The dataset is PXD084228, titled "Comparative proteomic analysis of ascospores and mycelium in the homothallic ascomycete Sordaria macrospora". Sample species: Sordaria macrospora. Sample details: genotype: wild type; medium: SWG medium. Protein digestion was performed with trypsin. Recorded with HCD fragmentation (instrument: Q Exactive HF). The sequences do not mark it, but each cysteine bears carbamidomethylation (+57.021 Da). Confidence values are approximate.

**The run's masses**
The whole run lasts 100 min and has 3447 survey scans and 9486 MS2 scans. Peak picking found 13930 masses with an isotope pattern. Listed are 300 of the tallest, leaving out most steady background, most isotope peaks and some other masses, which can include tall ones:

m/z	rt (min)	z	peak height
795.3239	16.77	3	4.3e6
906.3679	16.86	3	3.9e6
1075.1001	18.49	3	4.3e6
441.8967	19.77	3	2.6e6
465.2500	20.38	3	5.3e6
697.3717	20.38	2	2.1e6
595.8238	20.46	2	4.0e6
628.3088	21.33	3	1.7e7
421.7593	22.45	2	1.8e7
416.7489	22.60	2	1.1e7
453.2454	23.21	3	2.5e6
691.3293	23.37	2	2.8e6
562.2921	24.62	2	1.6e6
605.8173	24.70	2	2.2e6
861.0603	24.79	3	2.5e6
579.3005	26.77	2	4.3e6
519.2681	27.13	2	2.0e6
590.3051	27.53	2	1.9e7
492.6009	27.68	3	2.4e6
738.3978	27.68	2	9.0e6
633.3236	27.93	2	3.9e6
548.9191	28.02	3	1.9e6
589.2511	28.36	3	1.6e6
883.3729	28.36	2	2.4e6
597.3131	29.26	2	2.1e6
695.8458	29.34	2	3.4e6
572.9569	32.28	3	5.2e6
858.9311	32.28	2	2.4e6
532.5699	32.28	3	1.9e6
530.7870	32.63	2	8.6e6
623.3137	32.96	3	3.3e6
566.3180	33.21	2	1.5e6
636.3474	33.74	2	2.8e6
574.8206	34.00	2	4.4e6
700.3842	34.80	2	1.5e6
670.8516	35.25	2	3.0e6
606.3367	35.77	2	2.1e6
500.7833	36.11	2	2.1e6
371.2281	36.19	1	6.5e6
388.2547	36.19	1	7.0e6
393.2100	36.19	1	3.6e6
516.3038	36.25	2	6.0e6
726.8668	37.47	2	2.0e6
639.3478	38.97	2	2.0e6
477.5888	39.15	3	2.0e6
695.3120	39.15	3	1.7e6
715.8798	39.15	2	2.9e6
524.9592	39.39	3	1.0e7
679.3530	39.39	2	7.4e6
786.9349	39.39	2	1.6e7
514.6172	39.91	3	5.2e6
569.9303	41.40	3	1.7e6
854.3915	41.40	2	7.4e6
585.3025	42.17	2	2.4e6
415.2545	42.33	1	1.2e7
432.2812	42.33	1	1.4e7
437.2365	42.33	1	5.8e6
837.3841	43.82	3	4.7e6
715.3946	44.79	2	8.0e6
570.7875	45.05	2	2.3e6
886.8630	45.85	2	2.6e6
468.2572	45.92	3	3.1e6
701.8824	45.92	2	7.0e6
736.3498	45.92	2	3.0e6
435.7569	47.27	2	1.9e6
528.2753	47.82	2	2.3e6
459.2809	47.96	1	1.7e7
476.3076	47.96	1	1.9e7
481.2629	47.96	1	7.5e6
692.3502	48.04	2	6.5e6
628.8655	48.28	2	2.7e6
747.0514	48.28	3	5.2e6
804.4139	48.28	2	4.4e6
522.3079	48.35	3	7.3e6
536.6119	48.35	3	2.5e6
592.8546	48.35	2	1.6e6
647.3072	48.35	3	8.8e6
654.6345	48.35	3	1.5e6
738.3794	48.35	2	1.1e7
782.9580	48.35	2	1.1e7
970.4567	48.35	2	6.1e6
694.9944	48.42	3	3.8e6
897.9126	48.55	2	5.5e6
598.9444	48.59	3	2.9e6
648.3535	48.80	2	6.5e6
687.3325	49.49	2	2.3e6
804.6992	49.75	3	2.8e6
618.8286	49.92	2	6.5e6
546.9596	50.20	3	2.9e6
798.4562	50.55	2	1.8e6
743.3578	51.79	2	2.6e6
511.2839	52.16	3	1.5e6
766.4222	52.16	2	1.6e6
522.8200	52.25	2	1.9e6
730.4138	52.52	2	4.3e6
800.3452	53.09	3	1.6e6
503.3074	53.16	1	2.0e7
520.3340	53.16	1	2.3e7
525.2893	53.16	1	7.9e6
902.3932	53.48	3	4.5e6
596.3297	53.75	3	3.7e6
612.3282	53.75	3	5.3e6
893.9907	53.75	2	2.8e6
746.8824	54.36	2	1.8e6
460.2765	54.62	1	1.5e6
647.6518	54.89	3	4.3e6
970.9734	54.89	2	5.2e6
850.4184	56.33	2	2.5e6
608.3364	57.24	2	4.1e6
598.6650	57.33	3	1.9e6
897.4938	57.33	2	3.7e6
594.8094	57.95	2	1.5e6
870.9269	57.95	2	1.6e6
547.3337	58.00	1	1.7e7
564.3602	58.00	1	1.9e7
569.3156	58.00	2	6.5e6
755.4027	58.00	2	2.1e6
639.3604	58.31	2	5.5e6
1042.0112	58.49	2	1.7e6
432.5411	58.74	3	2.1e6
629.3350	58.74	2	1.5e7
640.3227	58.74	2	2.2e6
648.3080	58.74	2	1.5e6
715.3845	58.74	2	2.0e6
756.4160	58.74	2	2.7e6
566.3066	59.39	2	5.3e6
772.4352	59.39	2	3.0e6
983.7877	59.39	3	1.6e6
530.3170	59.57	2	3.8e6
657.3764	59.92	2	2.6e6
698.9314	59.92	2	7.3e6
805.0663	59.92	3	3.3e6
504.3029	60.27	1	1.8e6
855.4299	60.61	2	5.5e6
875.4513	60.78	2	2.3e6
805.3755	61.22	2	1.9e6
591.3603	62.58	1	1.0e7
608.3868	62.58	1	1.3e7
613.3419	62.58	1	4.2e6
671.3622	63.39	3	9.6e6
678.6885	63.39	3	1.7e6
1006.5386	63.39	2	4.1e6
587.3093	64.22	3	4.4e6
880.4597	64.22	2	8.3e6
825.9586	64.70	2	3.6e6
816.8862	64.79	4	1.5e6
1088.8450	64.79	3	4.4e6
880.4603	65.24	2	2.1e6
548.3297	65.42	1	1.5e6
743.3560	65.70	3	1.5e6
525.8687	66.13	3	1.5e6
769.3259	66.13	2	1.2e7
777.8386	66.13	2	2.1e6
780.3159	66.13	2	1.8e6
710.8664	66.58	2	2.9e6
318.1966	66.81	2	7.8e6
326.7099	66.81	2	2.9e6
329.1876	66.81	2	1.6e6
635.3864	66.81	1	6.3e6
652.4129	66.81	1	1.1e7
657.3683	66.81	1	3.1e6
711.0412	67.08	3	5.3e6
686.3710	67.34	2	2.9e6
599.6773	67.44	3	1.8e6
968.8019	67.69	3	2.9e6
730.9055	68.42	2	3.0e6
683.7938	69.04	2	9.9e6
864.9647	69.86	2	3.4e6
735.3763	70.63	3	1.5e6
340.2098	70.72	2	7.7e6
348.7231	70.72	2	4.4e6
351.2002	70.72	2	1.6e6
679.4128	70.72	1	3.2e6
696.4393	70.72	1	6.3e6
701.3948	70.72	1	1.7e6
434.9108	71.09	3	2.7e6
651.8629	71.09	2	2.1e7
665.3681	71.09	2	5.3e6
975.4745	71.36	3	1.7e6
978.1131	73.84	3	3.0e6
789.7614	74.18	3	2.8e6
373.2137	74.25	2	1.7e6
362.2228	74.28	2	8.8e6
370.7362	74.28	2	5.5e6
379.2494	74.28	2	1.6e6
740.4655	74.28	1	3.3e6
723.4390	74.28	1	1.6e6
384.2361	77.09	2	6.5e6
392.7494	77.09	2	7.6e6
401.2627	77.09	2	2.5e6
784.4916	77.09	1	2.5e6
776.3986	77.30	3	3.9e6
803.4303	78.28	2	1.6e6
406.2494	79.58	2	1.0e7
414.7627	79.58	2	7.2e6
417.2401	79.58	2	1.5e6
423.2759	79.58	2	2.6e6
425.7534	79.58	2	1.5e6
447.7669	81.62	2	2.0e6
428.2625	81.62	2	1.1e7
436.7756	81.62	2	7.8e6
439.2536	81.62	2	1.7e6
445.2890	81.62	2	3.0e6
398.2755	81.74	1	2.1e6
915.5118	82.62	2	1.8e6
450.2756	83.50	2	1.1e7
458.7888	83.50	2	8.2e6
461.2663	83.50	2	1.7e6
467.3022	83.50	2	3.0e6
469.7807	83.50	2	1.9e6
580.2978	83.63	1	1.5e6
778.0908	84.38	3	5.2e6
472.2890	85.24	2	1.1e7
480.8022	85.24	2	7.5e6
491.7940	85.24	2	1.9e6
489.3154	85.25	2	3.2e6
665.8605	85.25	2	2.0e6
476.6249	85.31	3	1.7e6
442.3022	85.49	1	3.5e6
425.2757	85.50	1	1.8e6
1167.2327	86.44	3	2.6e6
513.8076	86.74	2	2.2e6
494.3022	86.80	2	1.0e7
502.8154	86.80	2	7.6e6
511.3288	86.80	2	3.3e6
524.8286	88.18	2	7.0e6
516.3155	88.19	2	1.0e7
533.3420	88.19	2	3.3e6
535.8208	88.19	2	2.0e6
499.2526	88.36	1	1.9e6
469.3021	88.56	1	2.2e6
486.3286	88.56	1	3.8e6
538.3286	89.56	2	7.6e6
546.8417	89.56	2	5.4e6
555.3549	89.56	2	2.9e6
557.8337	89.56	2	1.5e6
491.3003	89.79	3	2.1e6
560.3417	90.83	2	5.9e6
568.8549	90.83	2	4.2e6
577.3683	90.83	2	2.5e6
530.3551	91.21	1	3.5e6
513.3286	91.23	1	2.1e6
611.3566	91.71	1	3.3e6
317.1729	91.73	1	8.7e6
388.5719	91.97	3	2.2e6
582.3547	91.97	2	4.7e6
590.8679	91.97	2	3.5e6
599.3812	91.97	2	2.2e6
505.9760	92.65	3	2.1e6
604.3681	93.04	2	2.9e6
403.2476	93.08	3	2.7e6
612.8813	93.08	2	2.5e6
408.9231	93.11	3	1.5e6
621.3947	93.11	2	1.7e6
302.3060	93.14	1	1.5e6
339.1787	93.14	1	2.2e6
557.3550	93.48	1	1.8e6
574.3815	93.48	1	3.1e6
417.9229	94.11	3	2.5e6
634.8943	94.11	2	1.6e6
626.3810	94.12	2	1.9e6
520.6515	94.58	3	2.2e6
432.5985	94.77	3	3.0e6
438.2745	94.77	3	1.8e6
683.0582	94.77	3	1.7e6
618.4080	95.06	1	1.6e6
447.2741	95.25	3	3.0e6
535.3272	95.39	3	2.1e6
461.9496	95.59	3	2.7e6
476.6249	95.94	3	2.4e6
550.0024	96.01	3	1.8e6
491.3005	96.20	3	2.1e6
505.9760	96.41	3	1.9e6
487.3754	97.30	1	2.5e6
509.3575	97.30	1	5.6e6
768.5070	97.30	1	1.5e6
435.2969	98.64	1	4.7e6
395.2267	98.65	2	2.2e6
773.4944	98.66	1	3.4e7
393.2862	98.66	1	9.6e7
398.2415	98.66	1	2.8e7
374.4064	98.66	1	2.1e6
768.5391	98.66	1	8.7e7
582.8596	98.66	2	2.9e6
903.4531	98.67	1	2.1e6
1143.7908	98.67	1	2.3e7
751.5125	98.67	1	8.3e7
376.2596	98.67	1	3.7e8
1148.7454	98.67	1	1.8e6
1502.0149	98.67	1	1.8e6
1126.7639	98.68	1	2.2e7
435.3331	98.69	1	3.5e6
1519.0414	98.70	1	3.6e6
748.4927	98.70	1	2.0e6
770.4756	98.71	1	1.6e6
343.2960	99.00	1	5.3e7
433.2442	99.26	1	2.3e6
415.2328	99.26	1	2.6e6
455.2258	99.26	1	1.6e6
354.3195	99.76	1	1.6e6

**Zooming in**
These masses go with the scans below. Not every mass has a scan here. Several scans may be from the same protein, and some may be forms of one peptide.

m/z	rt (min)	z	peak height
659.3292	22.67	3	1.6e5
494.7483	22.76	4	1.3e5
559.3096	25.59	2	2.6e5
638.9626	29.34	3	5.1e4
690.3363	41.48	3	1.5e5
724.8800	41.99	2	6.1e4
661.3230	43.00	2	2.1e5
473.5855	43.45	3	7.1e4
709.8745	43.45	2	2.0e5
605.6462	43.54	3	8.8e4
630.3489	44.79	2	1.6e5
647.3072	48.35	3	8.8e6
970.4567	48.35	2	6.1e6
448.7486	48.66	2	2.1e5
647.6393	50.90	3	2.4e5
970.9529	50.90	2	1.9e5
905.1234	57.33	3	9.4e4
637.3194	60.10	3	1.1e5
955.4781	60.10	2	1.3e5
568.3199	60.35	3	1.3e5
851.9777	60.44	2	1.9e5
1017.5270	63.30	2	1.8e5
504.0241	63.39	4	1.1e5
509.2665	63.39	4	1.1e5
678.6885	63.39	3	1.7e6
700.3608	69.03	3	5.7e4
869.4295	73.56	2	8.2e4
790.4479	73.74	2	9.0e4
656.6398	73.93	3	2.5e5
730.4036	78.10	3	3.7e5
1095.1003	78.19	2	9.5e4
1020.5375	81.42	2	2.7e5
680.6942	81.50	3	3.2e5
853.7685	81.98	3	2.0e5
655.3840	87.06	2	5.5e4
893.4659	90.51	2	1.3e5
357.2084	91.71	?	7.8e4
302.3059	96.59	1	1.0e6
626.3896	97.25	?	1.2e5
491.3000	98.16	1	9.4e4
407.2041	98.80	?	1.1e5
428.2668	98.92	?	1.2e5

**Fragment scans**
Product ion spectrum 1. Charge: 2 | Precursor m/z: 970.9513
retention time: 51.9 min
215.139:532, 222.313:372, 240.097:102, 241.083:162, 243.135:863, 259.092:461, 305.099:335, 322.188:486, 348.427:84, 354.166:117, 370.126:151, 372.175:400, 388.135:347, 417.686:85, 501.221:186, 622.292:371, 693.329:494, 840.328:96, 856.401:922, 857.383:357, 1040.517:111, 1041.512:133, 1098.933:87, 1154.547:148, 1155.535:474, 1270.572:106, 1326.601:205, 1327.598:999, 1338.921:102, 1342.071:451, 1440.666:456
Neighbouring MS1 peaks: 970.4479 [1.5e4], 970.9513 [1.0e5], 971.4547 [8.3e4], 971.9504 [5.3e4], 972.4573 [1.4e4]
What each peak is: {"322.188": "y2 +FR", "622.292": "y5 +GEN", "693.329": "y6 +A", "856.401": "y7 +Y", "1040.517": "y9 +AI", "1155.535": "y10 +N(+0.98)", "1270.572": "y11 +D", "1327.598": "y12 +G", "1440.666": "y13 +L", "243.135": "b2 +IE", "372.175": "b3 +E", "501.221": "b4 +E", "354.166": "b3-H2O", "215.139": "a2", "241.083": "int(EE-H2O)", "259.092": "int(EE)", "370.126": "int(EEE-H2O)", "388.135": "int(EEE)", "1041.512": "y9 13C"}
First choice: IEEELGDN(+0.98)AIYAGENFR (high)
Protein: Enolase (SMACR_00379, A0A8S8ZQ61)

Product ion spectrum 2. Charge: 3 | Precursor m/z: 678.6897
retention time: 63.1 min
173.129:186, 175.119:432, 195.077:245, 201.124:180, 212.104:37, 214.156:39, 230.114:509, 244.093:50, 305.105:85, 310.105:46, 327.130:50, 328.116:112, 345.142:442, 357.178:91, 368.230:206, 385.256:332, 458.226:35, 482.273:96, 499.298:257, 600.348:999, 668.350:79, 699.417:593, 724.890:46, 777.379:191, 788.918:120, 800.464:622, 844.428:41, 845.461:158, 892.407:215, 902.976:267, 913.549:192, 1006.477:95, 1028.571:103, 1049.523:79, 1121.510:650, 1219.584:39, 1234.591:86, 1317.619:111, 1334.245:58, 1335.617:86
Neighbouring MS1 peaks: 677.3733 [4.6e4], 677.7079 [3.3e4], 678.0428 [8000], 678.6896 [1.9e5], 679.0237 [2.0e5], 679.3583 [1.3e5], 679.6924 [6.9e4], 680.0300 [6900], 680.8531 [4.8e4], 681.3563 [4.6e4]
What each peak is: {"175.119": "y1 +R", "385.256": "y3 +PI", "499.298": "y4 +N", "600.348": "y5 +T", "699.417": "y6 +V", "800.464": "y7 +T", "913.549": "y8 +L", "1028.571": "y9 +D", "668.350": "y12²⁺ +VAD(+21.98)", "724.890": "y13²⁺ +L", "788.918": "y14²⁺ +Q", "845.461": "y15²⁺ +I", "902.976": "y16²⁺ +D", "230.114": "b2 +TQ", "345.142": "b3 +D", "458.226": "b4 +I", "1006.477": "b9", "1121.510": "b10 +D", "1234.591": "b11 +L", "368.230": "y3-NH3", "482.273": "y4-NH3", "1219.584": "y11-NH3", "212.104": "b2-H2O", "327.130": "b3-H2O", "328.116": "b3-NH3", "173.129": "int(TV-CO)", "201.124": "int(TV)", "244.093": "int(QD)", "357.178": "int(QDI)"}
First choice: TQDIQLVADDLTVTNPIR, carrying a sodium ion in place of a proton (+21.982 Da) at an undetermined site (high)
Protein: Enolase (SMACR_00379, A0A8S8ZQ61)

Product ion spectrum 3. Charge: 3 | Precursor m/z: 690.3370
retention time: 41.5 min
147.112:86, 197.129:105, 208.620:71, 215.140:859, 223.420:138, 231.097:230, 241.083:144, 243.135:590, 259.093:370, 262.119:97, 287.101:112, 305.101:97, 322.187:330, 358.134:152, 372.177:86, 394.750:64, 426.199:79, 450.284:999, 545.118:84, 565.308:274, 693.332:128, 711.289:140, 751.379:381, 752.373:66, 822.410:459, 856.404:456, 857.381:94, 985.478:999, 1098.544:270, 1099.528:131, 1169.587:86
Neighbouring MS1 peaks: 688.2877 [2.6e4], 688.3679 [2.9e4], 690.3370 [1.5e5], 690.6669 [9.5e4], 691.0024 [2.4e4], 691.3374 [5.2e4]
Relative to scan 1, the neutral mass is about 128.10 Da heavier. Recurring here: scan 1's b2 and b3. Moved by the same mass: scan 1's y2 to 450.284 (y3 here).
What each peak is: {"147.112": "y1 +K", "450.284": "y3 +FR", "565.308": "y4 +N(+0.98)", "751.379": "y6 +GE", "822.410": "y7 +A", "985.478": "y8 +Y", "1098.544": "y9 +I", "1169.587": "y10 +A", "243.135": "b2 +IE", "372.177": "b3 +E", "215.140": "a2", "231.097": "int(EE-CO)", "241.083": "int(EE-H2O)", "259.093": "int(EE)", "287.101": "int(GDN)", "358.134": "int(GDNA)"}
First choice: IEEELGDNAIYAGEN(+0.98)FRK (very high)
Protein: Enolase (SMACR_00379, A0A8S8ZQ61)

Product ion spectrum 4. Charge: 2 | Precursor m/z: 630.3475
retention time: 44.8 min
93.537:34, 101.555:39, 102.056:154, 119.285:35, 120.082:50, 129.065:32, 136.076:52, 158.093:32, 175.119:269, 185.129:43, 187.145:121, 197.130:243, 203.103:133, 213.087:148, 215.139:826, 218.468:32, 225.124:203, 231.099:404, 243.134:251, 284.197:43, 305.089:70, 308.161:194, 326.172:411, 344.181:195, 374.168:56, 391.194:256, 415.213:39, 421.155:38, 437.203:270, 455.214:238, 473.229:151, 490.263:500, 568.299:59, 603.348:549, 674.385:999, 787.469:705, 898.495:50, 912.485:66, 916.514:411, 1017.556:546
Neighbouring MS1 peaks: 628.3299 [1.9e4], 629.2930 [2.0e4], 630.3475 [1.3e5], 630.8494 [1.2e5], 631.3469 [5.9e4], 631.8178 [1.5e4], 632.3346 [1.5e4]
What each peak is: {"175.119": "y1 +R", "391.194": "y3 +SE", "490.263": "y4 +V", "603.348": "y5 +I", "674.385": "y6 +A", "787.469": "y7 +L", "916.514": "y8 +E", "1017.556": "y9 +T", "243.134": "b2 +EL", "344.181": "b3 +T", "473.229": "b4 +E", "158.093": "y1-NH3", "374.168": "y3-NH3", "898.495": "y8-H2O", "225.124": "b2-H2O", "326.172": "b3-H2O", "455.214": "b4-H2O", "568.299": "b5-H2O", "102.056": "a1", "215.139": "a2", "185.129": "int(LA)", "203.103": "int(TE-CO)", "213.087": "int(TE-H2O)", "231.099": "int(TE)", "284.197": "int(AIV)"}
First choice: ELTELAIVSER (very high)
Protein: Galactokinase (SMACR_03772, A0A8S8ZGU7)

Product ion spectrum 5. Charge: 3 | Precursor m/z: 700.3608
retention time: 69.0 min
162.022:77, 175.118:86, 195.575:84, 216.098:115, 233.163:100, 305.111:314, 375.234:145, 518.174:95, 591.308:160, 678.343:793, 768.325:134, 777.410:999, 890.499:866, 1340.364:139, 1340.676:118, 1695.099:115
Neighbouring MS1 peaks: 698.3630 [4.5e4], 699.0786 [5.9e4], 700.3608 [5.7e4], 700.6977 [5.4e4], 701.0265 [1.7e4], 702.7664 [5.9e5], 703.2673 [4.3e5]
What each peak is: {"175.118": "y1 +R", "375.234": "y3 +VT", "591.308": "y5 +TD", "678.343": "y6 +S", "777.410": "y7 +V", "890.499": "y8 +L", "768.325": "b7", "233.163": "a2", "216.098": "int(TN)"}
First choice: FLM(+15.99)SSGELTNILVSTDVTR (high)
Protein: Rab GDP dissociation inhibitor (SMACR_01701, A0A8S9A132)

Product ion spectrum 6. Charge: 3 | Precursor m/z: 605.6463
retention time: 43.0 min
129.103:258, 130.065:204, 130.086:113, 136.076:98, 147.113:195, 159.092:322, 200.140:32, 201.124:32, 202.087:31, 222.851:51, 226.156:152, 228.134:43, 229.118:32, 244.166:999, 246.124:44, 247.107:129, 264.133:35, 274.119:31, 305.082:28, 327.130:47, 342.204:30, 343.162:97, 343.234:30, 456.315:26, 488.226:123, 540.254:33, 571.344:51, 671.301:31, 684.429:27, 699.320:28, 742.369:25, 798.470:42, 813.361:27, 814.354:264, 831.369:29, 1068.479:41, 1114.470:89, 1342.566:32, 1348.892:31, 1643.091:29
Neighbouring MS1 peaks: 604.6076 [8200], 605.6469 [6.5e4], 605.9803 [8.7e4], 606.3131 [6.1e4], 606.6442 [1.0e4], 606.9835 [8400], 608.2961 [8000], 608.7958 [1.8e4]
What each peak is: {"147.113": "y1 +K", "244.166": "y2 +P", "343.234": "y3 +V", "456.315": "y4 +L", "571.344": "y5 +D", "684.429": "y6 +I", "798.470": "y7 +N", "831.369": "b7", "129.103": "y1-H2O", "130.086": "y1-NH3", "226.156": "y2-H2O", "274.119": "b2-H2O", "488.226": "b4-NH3", "699.320": "b6-NH3", "813.361": "b7-H2O", "814.354": "b7-NH3", "1114.470": "b9-NH3", "1342.566": "b11-NH3", "671.301": "b11-H2O²⁺", "264.133": "a2", "200.140": "int(NI-CO)", "201.124": "int(ID-CO)", "228.134": "int(NI)", "229.118": "int(ID)", "327.130": "int(PND)", "342.204": "int(IDL)", "343.162": "int(NID)", "136.076": "immonium Y", "159.092": "immonium W"}
First choice: QYGRPNDWNIDLVPK (very high)
Protein: Rab GDP dissociation inhibitor (SMACR_01701, A0A8S9A132)

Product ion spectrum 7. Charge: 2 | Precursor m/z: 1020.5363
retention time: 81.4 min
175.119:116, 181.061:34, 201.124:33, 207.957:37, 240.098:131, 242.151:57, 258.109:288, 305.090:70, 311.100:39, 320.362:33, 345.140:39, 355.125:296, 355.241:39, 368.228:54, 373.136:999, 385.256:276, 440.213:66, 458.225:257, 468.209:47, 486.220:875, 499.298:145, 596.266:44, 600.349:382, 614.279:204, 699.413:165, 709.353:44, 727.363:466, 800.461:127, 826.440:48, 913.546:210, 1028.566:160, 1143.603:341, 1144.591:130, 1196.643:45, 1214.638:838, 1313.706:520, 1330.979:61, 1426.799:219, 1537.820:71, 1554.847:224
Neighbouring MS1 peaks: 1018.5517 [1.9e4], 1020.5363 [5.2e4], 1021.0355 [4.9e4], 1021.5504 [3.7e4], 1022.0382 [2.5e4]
Compared with scan 2, the neutral mass is about 6.01 Da heavier. Shared peaks include scan 2's y1, y3, y4, y5, y6, y7, y8 and y9.
What each peak is: {"175.119": "y1 +R", "385.256": "y3 +PI", "499.298": "y4 +N", "600.349": "y5 +T", "699.413": "y6 +V", "800.461": "y7 +T", "913.546": "y8 +L", "1028.566": "y9 +D", "1143.603": "y10 +D", "1214.638": "y11 +A", "1313.706": "y12 +V", "1426.799": "y13 +L", "1554.847": "y14 +Q", "258.109": "b2 +(+27.99)-TQ", "373.136": "b3 +D", "486.220": "b4 +I", "614.279": "b5 +Q", "727.363": "b6 +L", "826.440": "b7 +V", "368.228": "y3-NH3", "1196.643": "y11-H2O", "1537.820": "y14-NH3", "240.098": "b2-H2O", "355.125": "b3-H2O", "468.209": "b4-H2O", "596.266": "b5-H2O", "709.353": "b6-H2O", "345.140": "a3", "458.225": "a4", "201.124": "int(TV)", "242.151": "int(IQ)"}
First choice: (+27.99)-TQDIQLVADDLTVTNPIR (high)
Protein: Enolase (SMACR_00379, A0A8S8ZQ61)

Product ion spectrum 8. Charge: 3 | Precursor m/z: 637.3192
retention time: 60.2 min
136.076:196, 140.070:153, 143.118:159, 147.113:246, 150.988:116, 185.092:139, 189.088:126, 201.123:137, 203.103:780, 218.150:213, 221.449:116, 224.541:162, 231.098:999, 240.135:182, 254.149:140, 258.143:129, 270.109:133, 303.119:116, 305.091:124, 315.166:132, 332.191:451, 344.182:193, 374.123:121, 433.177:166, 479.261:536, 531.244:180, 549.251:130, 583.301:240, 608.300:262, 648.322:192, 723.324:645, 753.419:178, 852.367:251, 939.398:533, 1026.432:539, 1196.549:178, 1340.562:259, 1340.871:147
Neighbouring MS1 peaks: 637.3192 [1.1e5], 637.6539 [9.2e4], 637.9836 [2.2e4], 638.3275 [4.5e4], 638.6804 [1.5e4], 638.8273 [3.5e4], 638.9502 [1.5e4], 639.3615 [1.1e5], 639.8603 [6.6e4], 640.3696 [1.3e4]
What each peak is: {"147.113": "y1 +K", "218.150": "y2 +A", "332.191": "y3 +N", "479.261": "y4 +F", "240.135": "y4²⁺", "608.300": "y5 +E", "723.324": "y6 +D", "852.367": "y7 +E", "939.398": "y8 +S", "1026.432": "y9 +S", "1196.549": "y11 +GL", "231.098": "b2 +TE", "344.182": "b3 +I", "201.123": "y2-NH3", "315.166": "y3-NH3", "583.301": "b6-H2O", "753.419": "b8-H2O", "203.103": "a2", "258.143": "int(ASV)"}
First choice: TEIASVLGLSSEDEFNAK (very high)
Protein: Galactokinase (SMACR_03772, A0A8S8ZGU7)

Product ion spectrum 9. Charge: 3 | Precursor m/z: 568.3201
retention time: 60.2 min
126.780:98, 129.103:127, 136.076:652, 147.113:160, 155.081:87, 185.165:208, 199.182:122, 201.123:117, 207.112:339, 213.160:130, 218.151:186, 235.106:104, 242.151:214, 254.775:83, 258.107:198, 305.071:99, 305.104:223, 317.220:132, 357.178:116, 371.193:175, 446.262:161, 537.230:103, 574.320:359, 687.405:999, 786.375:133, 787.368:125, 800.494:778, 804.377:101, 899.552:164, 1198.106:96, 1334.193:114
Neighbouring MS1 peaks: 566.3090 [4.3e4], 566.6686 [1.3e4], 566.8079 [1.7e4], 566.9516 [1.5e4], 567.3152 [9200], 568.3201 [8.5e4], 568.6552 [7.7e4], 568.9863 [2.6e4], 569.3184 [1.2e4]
What each peak is: {"147.113": "y1 +K", "218.151": "y2 +A", "317.220": "y3 +V", "446.262": "y4 +E", "574.320": "y5 +Q", "687.405": "y6 +L", "800.494": "y7 +L", "899.552": "y8 +V", "235.106": "b2 +YA", "537.230": "b5 +TNS", "804.377": "b8 +PGI", "129.103": "y1-H2O", "201.123": "y2-NH3", "786.375": "b8-H2O", "787.368": "b8-NH3", "207.112": "a2", "155.081": "int(PG)", "185.165": "int(IV-CO)", "213.160": "int(IV)", "242.151": "int(LQ)", "258.107": "int(QE)", "357.178": "int(QEV)", "371.193": "int(LQE)", "136.076": "immonium Y"}
First choice: YATNSPGIVLLQEVAK (very high)
Protein: aspartyl aminopeptidase (SMACR_08078, A0A8S8ZSI8)

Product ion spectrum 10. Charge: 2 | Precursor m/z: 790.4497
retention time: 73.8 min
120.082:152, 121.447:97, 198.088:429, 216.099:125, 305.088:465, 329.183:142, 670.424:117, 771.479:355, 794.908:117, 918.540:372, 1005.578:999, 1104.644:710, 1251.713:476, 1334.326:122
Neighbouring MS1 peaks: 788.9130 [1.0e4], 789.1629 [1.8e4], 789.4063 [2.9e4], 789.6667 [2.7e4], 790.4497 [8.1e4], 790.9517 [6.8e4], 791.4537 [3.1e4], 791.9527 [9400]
What each peak is: {"670.424": "y6", "771.479": "y7 +T", "918.540": "y8 +F", "1005.578": "y9 +S", "1104.644": "y10 +V", "1251.713": "y11 +F", "216.099": "b3 +GSA", "329.183": "b4 +L", "198.088": "b3-H2O", "120.082": "immonium F"}
First choice: GSALFVSFTPTLLAR (very high)
Protein: Galactokinase (SMACR_03772, A0A8S8ZGU7)

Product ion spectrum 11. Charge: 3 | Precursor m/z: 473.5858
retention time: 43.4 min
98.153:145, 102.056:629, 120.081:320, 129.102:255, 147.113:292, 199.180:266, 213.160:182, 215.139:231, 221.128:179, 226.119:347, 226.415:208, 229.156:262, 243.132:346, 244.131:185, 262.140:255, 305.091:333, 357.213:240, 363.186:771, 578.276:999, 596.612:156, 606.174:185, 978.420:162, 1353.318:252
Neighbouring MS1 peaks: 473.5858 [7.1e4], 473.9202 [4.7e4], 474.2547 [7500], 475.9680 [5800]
What each peak is: {"147.113": "y1 +K", "262.140": "y2 +D", "363.186": "y3 +T", "578.276": "y5 +SQ", "244.131": "b3 +GSV", "357.213": "b4 +I", "129.102": "y1-H2O", "226.119": "b3-H2O", "213.160": "int(VI)", "215.139": "int(LE-CO)", "243.132": "int(LE)", "102.056": "immonium E"}
First choice: GSVILELESQTDK (very high)
Protein: Leukotriene A(4) hydrolase (SMACR_06601, A0A8S9A0U2)

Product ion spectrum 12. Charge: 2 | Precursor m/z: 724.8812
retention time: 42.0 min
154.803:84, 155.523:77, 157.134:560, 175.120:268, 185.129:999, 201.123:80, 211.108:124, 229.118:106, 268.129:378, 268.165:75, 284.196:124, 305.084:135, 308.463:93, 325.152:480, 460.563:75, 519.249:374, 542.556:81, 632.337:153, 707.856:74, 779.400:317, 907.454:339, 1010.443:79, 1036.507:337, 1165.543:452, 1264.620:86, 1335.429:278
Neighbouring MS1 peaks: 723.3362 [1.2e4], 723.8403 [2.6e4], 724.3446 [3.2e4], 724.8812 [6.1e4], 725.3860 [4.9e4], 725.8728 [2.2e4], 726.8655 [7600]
What each peak is: {"175.120": "y1 +R", "519.249": "y4 +TQD", "632.337": "y5 +L", "779.400": "y6 +F", "907.454": "y7 +Q", "1036.507": "y8 +E", "1165.543": "y9 +E", "1264.620": "y10 +V", "185.129": "b2 +AL", "284.196": "b3 +V", "157.134": "a2", "201.123": "int(VE-CO)", "211.108": "int(VE-H2O)", "229.118": "int(VE)"}
First choice: ALVEEQFLTQDR (high)
Protein: PCI domain-containing protein (SMACR_06143, A0A8S8ZEF2)

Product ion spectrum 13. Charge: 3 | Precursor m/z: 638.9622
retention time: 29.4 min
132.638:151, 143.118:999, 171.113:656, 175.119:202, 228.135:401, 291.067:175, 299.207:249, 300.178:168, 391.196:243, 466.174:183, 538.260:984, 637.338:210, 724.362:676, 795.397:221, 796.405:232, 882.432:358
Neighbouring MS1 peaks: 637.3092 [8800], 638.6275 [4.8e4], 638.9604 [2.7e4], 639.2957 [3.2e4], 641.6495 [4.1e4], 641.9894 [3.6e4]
What each peak is: {"175.119": "y1 +R", "391.196": "y3 +SE", "538.260": "y4 +F", "637.338": "y5 +V", "724.362": "y6 +S", "795.397": "y7 +A", "882.432": "y8 +S", "171.113": "b2 +AV", "228.135": "b3 +G", "143.118": "a2", "796.405": "y7 13C"}
First choice: AVGVNSGGM(+15.99)DQSASVFSER at M+1 (high)
Protein: Galactokinase (SMACR_03772, A0A8S8ZGU7)

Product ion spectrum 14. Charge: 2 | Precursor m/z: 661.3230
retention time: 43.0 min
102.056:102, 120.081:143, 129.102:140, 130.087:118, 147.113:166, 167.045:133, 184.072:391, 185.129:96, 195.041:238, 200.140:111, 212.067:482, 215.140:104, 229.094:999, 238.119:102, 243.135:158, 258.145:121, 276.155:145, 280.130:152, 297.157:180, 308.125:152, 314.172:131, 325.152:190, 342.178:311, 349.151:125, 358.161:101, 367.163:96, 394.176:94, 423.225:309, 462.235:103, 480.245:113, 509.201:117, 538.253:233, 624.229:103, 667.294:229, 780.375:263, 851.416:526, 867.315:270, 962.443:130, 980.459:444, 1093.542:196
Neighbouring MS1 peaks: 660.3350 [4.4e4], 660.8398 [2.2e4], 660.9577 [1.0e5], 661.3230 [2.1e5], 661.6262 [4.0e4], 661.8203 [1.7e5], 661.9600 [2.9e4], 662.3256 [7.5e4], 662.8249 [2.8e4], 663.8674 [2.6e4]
What each peak is: no assignments
First choice: no peptide assigned

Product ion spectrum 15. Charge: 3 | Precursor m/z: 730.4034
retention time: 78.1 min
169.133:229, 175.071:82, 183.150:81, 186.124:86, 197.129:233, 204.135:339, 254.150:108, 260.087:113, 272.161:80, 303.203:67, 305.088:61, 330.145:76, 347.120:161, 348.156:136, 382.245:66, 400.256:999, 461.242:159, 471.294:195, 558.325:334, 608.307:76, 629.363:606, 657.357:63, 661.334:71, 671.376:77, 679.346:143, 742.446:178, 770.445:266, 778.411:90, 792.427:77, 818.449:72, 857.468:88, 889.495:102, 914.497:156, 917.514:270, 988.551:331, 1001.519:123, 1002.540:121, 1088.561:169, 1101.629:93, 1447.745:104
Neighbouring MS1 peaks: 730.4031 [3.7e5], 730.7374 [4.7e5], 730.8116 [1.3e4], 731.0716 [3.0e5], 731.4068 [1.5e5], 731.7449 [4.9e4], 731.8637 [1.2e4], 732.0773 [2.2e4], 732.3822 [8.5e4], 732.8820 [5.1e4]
What each peak is: {"204.135": "y2 +GK", "303.203": "y3 +V", "400.256": "y4 +P", "471.294": "y5 +A", "558.325": "y6 +S", "629.363": "y7 +A", "742.446": "y8 +I", "857.468": "y9 +D", "914.497": "y10 +G", "1001.519": "y11 +S", "1088.561": "y12 +S", "197.129": "b2 +VP", "657.357": "b6", "770.445": "b7 +L", "917.514": "b8 +F", "988.551": "b9 +A", "1101.629": "b10 +L", "1447.745": "b14", "186.124": "y2-H2O", "382.245": "y4-H2O", "169.133": "a2", "175.071": "int(SS)", "254.150": "int(PVG)", "260.087": "int(SGD)", "272.161": "int(ALS)", "330.145": "int(PSY-H2O)", "347.120": "int(SSGD)", "348.156": "int(PSY)", "461.242": "int(IPSY)", "608.307": "int(PSYLF)", "671.376": "int(PIPSYL)", "679.346": "int(PSYLFA)"}
First choice: VPIPSYLFALSSGDIASAPVGK (very high)
Protein: Leukotriene A(4) hydrolase (SMACR_06601, A0A8S9A0U2)

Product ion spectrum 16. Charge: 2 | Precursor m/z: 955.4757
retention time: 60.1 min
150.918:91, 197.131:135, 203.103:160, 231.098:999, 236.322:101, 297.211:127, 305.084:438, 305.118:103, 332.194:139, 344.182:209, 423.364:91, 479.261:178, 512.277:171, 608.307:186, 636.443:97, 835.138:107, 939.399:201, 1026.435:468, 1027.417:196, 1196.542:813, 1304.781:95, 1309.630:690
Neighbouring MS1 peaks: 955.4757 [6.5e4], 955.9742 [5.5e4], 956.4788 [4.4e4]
Same neutral mass as scan 8, in a different charge state and at about the same time. The peaks in common include scan 8's b2, b3, y3, y4, y5, y8, y9 and y11.
What each peak is: {"332.194": "y3 +NAK", "479.261": "y4 +F", "608.307": "y5 +E", "939.399": "y8 +SED", "1026.435": "y9 +S", "1196.542": "y11 +GL", "1309.630": "y12 +L", "231.098": "b2 +TE", "344.182": "b3 +I", "203.103": "a2"}
First choice: TEIASVLGLSSEDEFNAK (very high)
Protein: Galactokinase (SMACR_03772, A0A8S8ZGU7)

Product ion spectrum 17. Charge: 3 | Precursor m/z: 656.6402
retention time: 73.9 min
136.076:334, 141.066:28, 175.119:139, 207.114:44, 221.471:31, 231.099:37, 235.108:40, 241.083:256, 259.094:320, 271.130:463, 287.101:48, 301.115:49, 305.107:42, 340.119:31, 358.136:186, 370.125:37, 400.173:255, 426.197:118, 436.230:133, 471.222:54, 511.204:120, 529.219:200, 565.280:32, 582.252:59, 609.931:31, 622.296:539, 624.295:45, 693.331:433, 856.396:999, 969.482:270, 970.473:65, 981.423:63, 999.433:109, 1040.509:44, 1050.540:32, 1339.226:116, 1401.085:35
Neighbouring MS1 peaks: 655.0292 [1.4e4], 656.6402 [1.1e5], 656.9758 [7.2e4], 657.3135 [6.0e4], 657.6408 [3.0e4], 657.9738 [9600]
Against scan 1, this peptide measures about 27.01 Da heavier. Shared peaks include scan 1's y5, y6, y7 and y9.
What each peak is: {"175.119": "y1 +R", "436.230": "y3 +NF", "565.280": "y4 +E", "622.296": "y5 +G", "693.331": "y6 +A", "856.396": "y7 +Y", "969.482": "y8 +I", "1040.509": "y9 +A", "271.130": "b2 +(+27.99)-IE", "400.173": "b3 +E", "529.219": "b4 +E", "999.433": "b9", "511.204": "b4-H2O", "624.295": "b5-H2O", "981.423": "b9-H2O", "207.114": "int(YA-CO)", "231.099": "int(EE-CO)", "235.108": "int(YA)", "241.083": "int(EE-H2O)", "259.094": "int(EE)", "287.101": "int(GDN)", "301.115": "int(DNA)", "358.136": "int(GDNA)", "136.076": "immonium Y"}
First choice: (+27.99)-IEEELGDNAIYAGENFR (moderate)
Protein: Enolase (SMACR_00379, A0A8S8ZQ61), if the peptide is right

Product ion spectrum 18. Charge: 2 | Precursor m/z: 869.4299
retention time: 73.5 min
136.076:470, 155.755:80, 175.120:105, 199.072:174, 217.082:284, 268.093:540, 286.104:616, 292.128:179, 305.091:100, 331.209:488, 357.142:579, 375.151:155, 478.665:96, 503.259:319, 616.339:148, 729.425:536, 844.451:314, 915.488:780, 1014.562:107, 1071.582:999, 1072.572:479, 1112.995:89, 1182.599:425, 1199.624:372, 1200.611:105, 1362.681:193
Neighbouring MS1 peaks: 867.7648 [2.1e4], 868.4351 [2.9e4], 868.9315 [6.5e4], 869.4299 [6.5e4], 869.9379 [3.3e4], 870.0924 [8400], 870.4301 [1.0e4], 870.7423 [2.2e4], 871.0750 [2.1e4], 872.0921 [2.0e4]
What each peak is: {"175.120": "y1 +R", "331.209": "y3 +VG", "503.259": "y5 +GD", "616.339": "y6 +L", "729.425": "y7 +L", "844.451": "y8 +D", "915.488": "y9 +A", "1014.562": "y10 +V", "1071.582": "y11 +G", "1199.624": "y12 +Q", "1362.681": "y13 +Y", "217.082": "b2 +DT", "375.151": "b4 +SA", "1182.599": "y12-NH3", "199.072": "b2-H2O", "286.104": "b3-H2O", "357.142": "b4-H2O", "292.128": "int(YQ)", "136.076": "immonium Y"}
First choice: DTSAYQGVADLLGDVGR at M+1 (very high)
Protein: Leukotriene A(4) hydrolase (SMACR_06601, A0A8S9A0U2)

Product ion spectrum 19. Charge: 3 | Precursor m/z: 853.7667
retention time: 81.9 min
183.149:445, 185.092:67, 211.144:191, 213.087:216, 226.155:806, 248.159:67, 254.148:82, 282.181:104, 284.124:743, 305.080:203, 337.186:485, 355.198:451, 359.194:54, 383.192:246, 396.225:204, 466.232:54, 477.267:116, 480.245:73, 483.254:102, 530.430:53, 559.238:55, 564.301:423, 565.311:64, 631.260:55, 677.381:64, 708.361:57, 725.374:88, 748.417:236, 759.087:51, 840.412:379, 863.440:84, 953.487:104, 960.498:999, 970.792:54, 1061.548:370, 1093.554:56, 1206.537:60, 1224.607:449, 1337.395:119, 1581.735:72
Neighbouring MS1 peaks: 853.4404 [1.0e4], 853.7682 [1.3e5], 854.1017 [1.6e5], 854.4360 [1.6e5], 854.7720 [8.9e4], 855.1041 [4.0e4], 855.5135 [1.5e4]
What each peak is: {"248.159": "y2 +TK", "477.267": "y4 +TQ", "564.301": "y5 +S", "677.381": "y6 +L", "748.417": "y7 +A", "863.440": "y8 +D", "960.498": "y9 +P", "1061.548": "y10 +T", "1224.607": "y11 +Y", "284.124": "b3 +(+42.01)-SGP", "383.192": "b4 +V", "480.245": "b5 +P", "359.194": "y3-NH3", "355.198": "a4", "183.149": "int(PI-CO)", "185.092": "int(PD-CO)", "211.144": "int(PI)", "213.087": "int(PD)", "254.148": "int(GPV)", "282.181": "int(PIA)", "396.225": "int(PIAN)", "483.254": "int(PIANS)"}
First choice: (+42.01)-SGPVPIANSLEDIYTPDALSTQTK (very high)
Protein: Galactokinase (SMACR_03772, A0A8S8ZGU7)

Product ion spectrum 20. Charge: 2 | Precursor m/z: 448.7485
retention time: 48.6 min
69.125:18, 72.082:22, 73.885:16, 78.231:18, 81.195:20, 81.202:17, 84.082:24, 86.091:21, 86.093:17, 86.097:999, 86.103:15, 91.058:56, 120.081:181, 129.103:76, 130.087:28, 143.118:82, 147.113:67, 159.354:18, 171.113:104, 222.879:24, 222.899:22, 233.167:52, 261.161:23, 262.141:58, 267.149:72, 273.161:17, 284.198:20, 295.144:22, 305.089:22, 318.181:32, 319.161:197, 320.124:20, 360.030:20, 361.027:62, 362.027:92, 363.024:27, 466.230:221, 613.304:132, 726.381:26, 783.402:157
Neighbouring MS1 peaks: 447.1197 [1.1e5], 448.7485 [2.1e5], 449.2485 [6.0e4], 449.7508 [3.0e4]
What each peak is: {"147.113": "y1 +K", "262.141": "y2 +D", "319.161": "y3 +G", "466.230": "y4 +F", "613.304": "y5 +F", "726.381": "y6 +L", "783.402": "y7 +G", "171.113": "b2 +LG", "284.198": "b3 +L", "129.103": "y1-H2O", "130.087": "y1-NH3", "143.118": "a2", "233.167": "int(LF-CO)", "261.161": "int(LF)", "267.149": "int(FF-CO)", "295.144": "int(FF)", "318.181": "int(GLF)", "320.124": "int(FGD)", "84.082": "immonium K-NH3", "86.097": "immonium L/I", "120.081": "immonium F"}
First choice: LGLFFGDK (very high)
Protein: PCI domain-containing protein (SMACR_06143, A0A8S8ZEF2)

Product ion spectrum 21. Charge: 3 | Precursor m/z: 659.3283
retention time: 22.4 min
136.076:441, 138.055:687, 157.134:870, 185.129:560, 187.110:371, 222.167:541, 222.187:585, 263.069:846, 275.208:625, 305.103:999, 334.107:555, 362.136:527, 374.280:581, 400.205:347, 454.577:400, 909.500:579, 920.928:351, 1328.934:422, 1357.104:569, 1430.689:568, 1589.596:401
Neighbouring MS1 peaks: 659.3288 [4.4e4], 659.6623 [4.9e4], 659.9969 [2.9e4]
What each peak is: {"275.208": "y2 +KK", "374.280": "y3 +V", "909.500": "y7", "1430.689": "y12", "185.129": "b2 +IA", "157.134": "a2", "334.107": "int(AM(+15.99)D)", "362.136": "int(M(+15.99)DV)", "136.076": "immonium Y"}
First choice: IAM(+15.99)DVASSEFYKEDVKK (high)
Protein: Enolase (SMACR_00379, A0A8S8ZQ61)

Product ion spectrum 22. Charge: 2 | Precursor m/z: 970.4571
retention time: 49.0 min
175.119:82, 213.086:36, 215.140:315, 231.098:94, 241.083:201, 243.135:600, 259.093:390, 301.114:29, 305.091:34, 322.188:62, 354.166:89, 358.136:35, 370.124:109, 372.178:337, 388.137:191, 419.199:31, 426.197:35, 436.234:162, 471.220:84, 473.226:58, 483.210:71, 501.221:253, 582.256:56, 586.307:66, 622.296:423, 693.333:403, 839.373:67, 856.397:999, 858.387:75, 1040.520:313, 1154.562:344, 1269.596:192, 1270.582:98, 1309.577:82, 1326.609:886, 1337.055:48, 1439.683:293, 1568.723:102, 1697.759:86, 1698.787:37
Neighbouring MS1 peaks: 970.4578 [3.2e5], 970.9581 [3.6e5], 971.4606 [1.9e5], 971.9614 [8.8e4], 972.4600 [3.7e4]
Against scan 1, the neutral mass is about 0.99 Da lighter. Shared peaks include that scan's b2, b3, b4, y2, y5, y6, y7 and y9. Moved by the same mass: scan 1's y10 to 1154.562, y11 to 1269.596, y12 to 1326.609, y13 to 1439.683.
What each peak is: {"175.119": "y1 +R", "322.188": "y2 +F", "436.234": "y3 +N", "622.296": "y5 +GE", "693.333": "y6 +A", "856.397": "y7 +Y", "1040.520": "y9 +AI", "1154.562": "y10 +N", "1269.596": "y11 +D", "1326.609": "y12 +G", "1439.683": "y13 +L", "243.135": "b2 +IE", "372.178": "b3 +E", "501.221": "b4 +E", "839.373": "y7-NH3", "1309.577": "y12-NH3", "354.166": "b3-H2O", "483.210": "b4-H2O", "215.140": "a2", "473.226": "a4", "231.098": "int(EE-CO)", "241.083": "int(EE-H2O)", "259.093": "int(EE)", "301.114": "int(DNA)", "358.136": "int(GDNA)", "370.124": "int(EEE-H2O)", "388.137": "int(EEE)"}
First choice: IEEELGDNAIYAGENFR (very high)
Protein: Enolase (SMACR_00379, A0A8S8ZQ61)

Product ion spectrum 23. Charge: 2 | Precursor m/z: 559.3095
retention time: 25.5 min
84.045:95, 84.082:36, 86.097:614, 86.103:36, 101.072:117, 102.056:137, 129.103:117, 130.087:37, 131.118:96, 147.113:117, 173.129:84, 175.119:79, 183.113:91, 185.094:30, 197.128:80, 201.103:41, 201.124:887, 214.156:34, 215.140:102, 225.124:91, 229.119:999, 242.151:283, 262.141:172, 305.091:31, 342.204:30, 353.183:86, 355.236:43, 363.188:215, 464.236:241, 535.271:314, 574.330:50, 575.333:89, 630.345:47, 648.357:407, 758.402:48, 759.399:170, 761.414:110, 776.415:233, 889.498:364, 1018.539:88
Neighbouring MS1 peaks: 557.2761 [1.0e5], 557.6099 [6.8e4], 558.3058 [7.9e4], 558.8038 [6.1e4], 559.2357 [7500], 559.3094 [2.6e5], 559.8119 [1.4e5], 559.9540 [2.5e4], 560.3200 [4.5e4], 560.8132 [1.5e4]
What each peak is: {"147.113": "y1 +K", "262.141": "y2 +D", "363.188": "y3 +T", "464.236": "y4 +T", "535.271": "y5 +A", "648.357": "y6 +L", "776.415": "y7 +Q", "889.498": "y8 +I", "1018.539": "y9 +E", "229.119": "b2 +VE", "342.204": "b3 +I", "129.103": "y1-H2O", "130.087": "y1-NH3", "630.345": "y6-H2O", "758.402": "y7-H2O", "759.399": "y7-NH3", "201.124": "a2", "214.156": "int(IQ-CO)", "242.151": "int(IQ)", "355.236": "int(IQL)", "84.045": "immonium E-H2O", "84.082": "immonium K-NH3", "86.097": "immonium L/I", "101.072": "immonium Q", "102.056": "immonium E"}
First choice: VEIQLATTDK (very high)
Protein: Leukotriene A(4) hydrolase (SMACR_06601, A0A8S9A0U2)

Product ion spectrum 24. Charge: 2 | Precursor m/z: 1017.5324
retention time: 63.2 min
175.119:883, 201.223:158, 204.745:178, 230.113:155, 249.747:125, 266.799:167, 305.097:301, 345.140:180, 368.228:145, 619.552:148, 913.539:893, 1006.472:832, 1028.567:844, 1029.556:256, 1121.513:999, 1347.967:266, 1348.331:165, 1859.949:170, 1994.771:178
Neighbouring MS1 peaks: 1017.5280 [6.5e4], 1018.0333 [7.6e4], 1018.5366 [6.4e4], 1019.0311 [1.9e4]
What each peak is: {"175.119": "y1 +R", "913.539": "y8", "1028.567": "y9 +D", "230.113": "b2 +TQ", "345.140": "b3 +D", "1006.472": "b9", "1121.513": "b10 +D", "1859.949": "b17", "368.228": "y3-NH3"}
First choice: TQDIQLVADDLTVTNPIR and a sodium ion in place of a proton (+21.982 Da), position not fixed by the fragments (low)
Protein: Enolase (SMACR_00379, A0A8S8ZQ61), if the peptide is right

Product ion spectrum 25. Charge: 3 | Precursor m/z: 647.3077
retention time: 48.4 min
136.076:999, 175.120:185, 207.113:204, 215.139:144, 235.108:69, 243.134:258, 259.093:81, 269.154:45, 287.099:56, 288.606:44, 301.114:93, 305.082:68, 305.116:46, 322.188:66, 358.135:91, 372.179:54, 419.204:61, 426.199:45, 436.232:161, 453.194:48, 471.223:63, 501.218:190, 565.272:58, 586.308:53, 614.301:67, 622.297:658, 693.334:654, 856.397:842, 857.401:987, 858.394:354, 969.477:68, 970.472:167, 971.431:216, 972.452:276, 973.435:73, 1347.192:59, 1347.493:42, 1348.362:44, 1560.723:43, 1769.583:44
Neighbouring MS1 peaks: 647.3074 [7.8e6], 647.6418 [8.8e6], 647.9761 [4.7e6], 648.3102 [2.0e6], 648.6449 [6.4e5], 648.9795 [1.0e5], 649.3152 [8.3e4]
Same neutral mass as scan 22, at another charge. The peaks in common include scan 22's b3, b4, y1, y2, y3, y5, y6 and y7.
What each peak is: {"175.120": "y1 +R", "322.188": "y2 +F", "436.232": "y3 +N", "565.272": "y4 +E", "622.297": "y5 +G", "693.334": "y6 +A", "856.397": "y7 +Y", "969.477": "y8 +I", "243.134": "b2 +IE", "372.179": "b3 +E", "501.218": "b4 +E", "614.301": "b5 +L", "971.431": "b9", "419.204": "y3-NH3", "215.139": "a2", "586.308": "a5", "207.113": "int(YA-CO)", "235.108": "int(YA)", "259.093": "int(EE)", "287.099": "int(GDN)", "301.114": "int(DNA)", "358.135": "int(GDNA)", "136.076": "immonium Y"}
First choice: IEEELGDNAIYAGENFR (very high)
Protein: Enolase (SMACR_00379, A0A8S8ZQ61)

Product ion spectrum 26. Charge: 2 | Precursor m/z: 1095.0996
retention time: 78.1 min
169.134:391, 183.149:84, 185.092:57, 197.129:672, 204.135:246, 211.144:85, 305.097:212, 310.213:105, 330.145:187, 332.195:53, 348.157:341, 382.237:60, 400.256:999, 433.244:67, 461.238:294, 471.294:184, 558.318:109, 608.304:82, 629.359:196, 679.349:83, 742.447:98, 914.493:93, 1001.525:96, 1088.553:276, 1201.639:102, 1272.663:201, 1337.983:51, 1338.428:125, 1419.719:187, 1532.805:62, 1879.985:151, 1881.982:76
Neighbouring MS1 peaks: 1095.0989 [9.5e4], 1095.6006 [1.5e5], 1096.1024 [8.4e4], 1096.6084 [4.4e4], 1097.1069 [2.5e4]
The same neutral mass as scan 15, at another charge and at about the same time. The peaks in common include scan 15's y4, y5, y6, y7, y8, y10, y11 and y12.
What each peak is: {"204.135": "y2 +GK", "400.256": "y4 +PV", "471.294": "y5 +A", "558.318": "y6 +S", "629.359": "y7 +A", "742.447": "y8 +I", "914.493": "y10 +GD", "1001.525": "y11 +S", "1088.553": "y12 +S", "1201.639": "y13 +L", "1272.663": "y14 +A", "1532.805": "y16 +LF", "1879.985": "y19 +PSY", "197.129": "b2 +VP", "310.213": "b3 +I", "169.134": "a2", "183.149": "int(PI-CO)", "185.092": "int(PS)", "211.144": "int(PI)", "330.145": "int(PSY-H2O)", "332.195": "int(LFA)", "348.157": "int(PSY)", "461.238": "int(IPSY)", "608.304": "int(PSYLF)", "679.349": "int(PSYLFA)"}
First choice: VPIPSYLFALSSGDIASAPVGK (very high)
Protein: Leukotriene A(4) hydrolase (SMACR_06601, A0A8S9A0U2)

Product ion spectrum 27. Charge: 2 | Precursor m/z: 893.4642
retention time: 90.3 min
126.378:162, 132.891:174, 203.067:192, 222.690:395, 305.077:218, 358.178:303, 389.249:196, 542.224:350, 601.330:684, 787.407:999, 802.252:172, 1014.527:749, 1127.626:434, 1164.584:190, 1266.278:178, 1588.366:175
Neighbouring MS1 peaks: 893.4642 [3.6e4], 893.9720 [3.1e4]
What each peak is: {"389.249": "y3 +LTR", "601.330": "y5 +PD", "787.407": "y6 +W", "1014.527": "y8 +NI", "1127.626": "y9 +I", "358.178": "b3 +(-17.03)-QFV", "542.224": "b5-H2O", "203.067": "int(DS)"}
First choice: (-17.03)-QFVDSVINIWPDLTR (high)
Protein: Trehalase (SMACR_00220, A0A8S9A3Y8)

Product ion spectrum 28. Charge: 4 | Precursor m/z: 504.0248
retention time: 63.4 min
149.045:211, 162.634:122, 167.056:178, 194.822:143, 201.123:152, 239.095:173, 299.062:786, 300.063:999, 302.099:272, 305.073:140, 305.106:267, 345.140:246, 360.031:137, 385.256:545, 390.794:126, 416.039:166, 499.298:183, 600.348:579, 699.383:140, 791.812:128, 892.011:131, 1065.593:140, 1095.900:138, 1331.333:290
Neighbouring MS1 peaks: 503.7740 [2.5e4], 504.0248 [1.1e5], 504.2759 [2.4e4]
What each peak is: {"385.256": "y3 +PIR", "499.298": "y4 +N", "600.348": "y5 +T", "345.140": "b3 +TQD", "302.099": "int(ADD)"}
First choice: TQDIQLVADDLTVTNPIR at M+1 (low)
Protein: Enolase (SMACR_00379, A0A8S8ZQ61), if the peptide is right

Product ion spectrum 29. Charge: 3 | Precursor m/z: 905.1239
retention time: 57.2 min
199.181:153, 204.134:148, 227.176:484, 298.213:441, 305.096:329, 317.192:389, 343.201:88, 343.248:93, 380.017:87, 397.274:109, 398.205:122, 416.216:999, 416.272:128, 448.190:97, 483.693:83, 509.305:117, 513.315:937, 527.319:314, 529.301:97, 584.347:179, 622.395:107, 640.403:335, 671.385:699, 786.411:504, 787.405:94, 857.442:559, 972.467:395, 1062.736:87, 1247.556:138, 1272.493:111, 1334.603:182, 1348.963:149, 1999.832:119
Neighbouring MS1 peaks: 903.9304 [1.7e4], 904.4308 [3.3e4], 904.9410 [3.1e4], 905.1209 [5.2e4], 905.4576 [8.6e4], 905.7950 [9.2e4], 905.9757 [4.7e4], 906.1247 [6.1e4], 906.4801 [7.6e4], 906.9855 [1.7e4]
What each peak is: {"317.192": "y3 +AAR", "513.315": "y5 +PV", "584.347": "y6 +A", "671.385": "y7 +S", "786.411": "y8 +D", "857.442": "y9 +A", "972.467": "y10 +D", "1247.556": "y12 +M(+15.99)Q", "1334.603": "y13 +S", "227.176": "b2 +LL", "298.213": "b3 +A", "640.403": "b7", "622.395": "b7-H2O", "199.181": "a2"}
First choice: LLALTGAISAGPGADASM(+15.99)QDADSAPVAAR (high)
Protein: PCI domain-containing protein (SMACR_06143, A0A8S8ZEF2)

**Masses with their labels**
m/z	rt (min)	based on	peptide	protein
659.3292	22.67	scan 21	IAM(+15.99)DVASSEFYKEDVKK	Enolase (A0A8S8ZQ61)
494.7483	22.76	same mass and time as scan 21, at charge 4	IAM(+15.99)DVASSEFYKEDVKK	Enolase (A0A8S8ZQ61)
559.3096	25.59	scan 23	VEIQLATTDK	Leukotriene A(4) hydrolase (A0A8S9A0U2)
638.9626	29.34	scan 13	AVGVNSGGM(+15.99)DQSASVFSER at M+1	Galactokinase (A0A8S8ZGU7)
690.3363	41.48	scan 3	IEEELGDNAIYAGEN(+0.98)FRK	Enolase (A0A8S8ZQ61)
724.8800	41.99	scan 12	ALVEEQFLTQDR	PCI domain-containing protein (A0A8S8ZEF2)
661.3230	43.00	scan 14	unknown	-
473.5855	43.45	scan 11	GSVILELESQTDK	Leukotriene A(4) hydrolase (A0A8S9A0U2)
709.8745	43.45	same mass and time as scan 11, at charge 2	GSVILELESQTDK	Leukotriene A(4) hydrolase (A0A8S9A0U2)
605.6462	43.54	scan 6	QYGRPNDWNIDLVPK	Rab GDP dissociation inhibitor (A0A8S9A132)
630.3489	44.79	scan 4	ELTELAIVSER	Galactokinase (A0A8S8ZGU7)
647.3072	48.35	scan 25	IEEELGDNAIYAGENFR	Enolase (A0A8S8ZQ61)
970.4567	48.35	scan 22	IEEELGDNAIYAGENFR	Enolase (A0A8S8ZQ61)
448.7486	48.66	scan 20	LGLFFGDK	PCI domain-containing protein (A0A8S8ZEF2)
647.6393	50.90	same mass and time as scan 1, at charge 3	IEEELGDN(+0.98)AIYAGENFR	Enolase (A0A8S8ZQ61)
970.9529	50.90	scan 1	IEEELGDN(+0.98)AIYAGENFR	Enolase (A0A8S8ZQ61)
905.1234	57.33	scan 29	LLALTGAISAGPGADASM(+15.99)QDADSAPVAAR	PCI domain-containing protein (A0A8S8ZEF2)
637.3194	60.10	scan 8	TEIASVLGLSSEDEFNAK	Galactokinase (A0A8S8ZGU7)
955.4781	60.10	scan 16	TEIASVLGLSSEDEFNAK	Galactokinase (A0A8S8ZGU7)
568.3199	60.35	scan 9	YATNSPGIVLLQEVAK	aspartyl aminopeptidase (A0A8S8ZSI8)
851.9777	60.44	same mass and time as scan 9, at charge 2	YATNSPGIVLLQEVAK	aspartyl aminopeptidase (A0A8S8ZSI8)
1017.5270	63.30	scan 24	TQDIQLVADDLTVTNPIR + a sodium ion in place of a proton (+21.982 Da) (site open) (only a guess)	Enolase (A0A8S8ZQ61), if the peptide is right
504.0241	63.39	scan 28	TQDIQLVADDLTVTNPIR at M+1 (uncertain)	Enolase (A0A8S8ZQ61), if the peptide is right
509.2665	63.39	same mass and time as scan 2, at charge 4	TQDIQLVADDLTVTNPIR + a sodium ion in place of a proton (+21.982 Da) (site open)	Enolase (A0A8S8ZQ61)
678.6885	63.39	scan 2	TQDIQLVADDLTVTNPIR with a sodium ion in place of a proton (+21.982 Da); the site is not settled	Enolase (A0A8S8ZQ61)
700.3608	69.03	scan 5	FLM(+15.99)SSGELTNILVSTDVTR	Rab GDP dissociation inhibitor (A0A8S9A132)
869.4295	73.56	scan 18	DTSAYQGVADLLGDVGR at M+1	Leukotriene A(4) hydrolase (A0A8S9A0U2)
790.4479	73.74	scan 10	GSALFVSFTPTLLAR	Galactokinase (A0A8S8ZGU7)
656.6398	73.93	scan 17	(+27.99)-IEEELGDNAIYAGENFR (uncertain)	Enolase (A0A8S8ZQ61), if the peptide is right
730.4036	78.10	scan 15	VPIPSYLFALSSGDIASAPVGK	Leukotriene A(4) hydrolase (A0A8S9A0U2)
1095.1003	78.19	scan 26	VPIPSYLFALSSGDIASAPVGK	Leukotriene A(4) hydrolase (A0A8S9A0U2)
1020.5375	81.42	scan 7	(+27.99)-TQDIQLVADDLTVTNPIR	Enolase (A0A8S8ZQ61)
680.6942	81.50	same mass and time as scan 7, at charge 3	(+27.99)-TQDIQLVADDLTVTNPIR	Enolase (A0A8S8ZQ61)
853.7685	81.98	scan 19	(+42.01)-SGPVPIANSLEDIYTPDALSTQTK	Galactokinase (A0A8S8ZGU7)
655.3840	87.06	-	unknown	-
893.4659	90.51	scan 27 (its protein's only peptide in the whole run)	(-17.03)-QFVDSVINIWPDLTR	Trehalase (A0A8S9A3Y8) (rests on one peptide)
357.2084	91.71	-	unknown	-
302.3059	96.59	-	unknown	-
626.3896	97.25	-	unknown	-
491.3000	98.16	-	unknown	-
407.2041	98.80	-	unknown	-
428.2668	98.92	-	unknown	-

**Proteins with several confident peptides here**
- Scans 1, 2, 3, 7, 21, 22 and 25: 4 peptides of Enolase (SMACR_00379, A0A8S8ZQ61). These scans cover residues 243-259, 314-331 and 417-434 of its 438 residues. Scans 17, 24 and 28 may belong here too.
- Scans 4, 8, 10, 13, 16 and 19: 5 peptides of Galactokinase (SMACR_03772, A0A8S8ZGU7). These scans cover residues 2-25, 193-237 and 353-370 of its 531 residues.
- Scans 5 and 6: 2 peptides of Rab GDP dissociation inhibitor (SMACR_01701, A0A8S9A132). These scans cover residues 71-104 of its 465 residues.
- Scans 11, 15, 18, 23 and 26: 4 peptides of Leukotriene A(4) hydrolase (SMACR_06601, A0A8S9A0U2). These scans cover residues 93-105, 160-169, 250-271 and 604-620 of its 666 residues.
- Scans 12, 20 and 29: 3 peptides of PCI domain-containing protein (SMACR_06143, A0A8S8ZEF2). These scans cover residues 185-192, 295-323 and 370-381 of its 492 residues.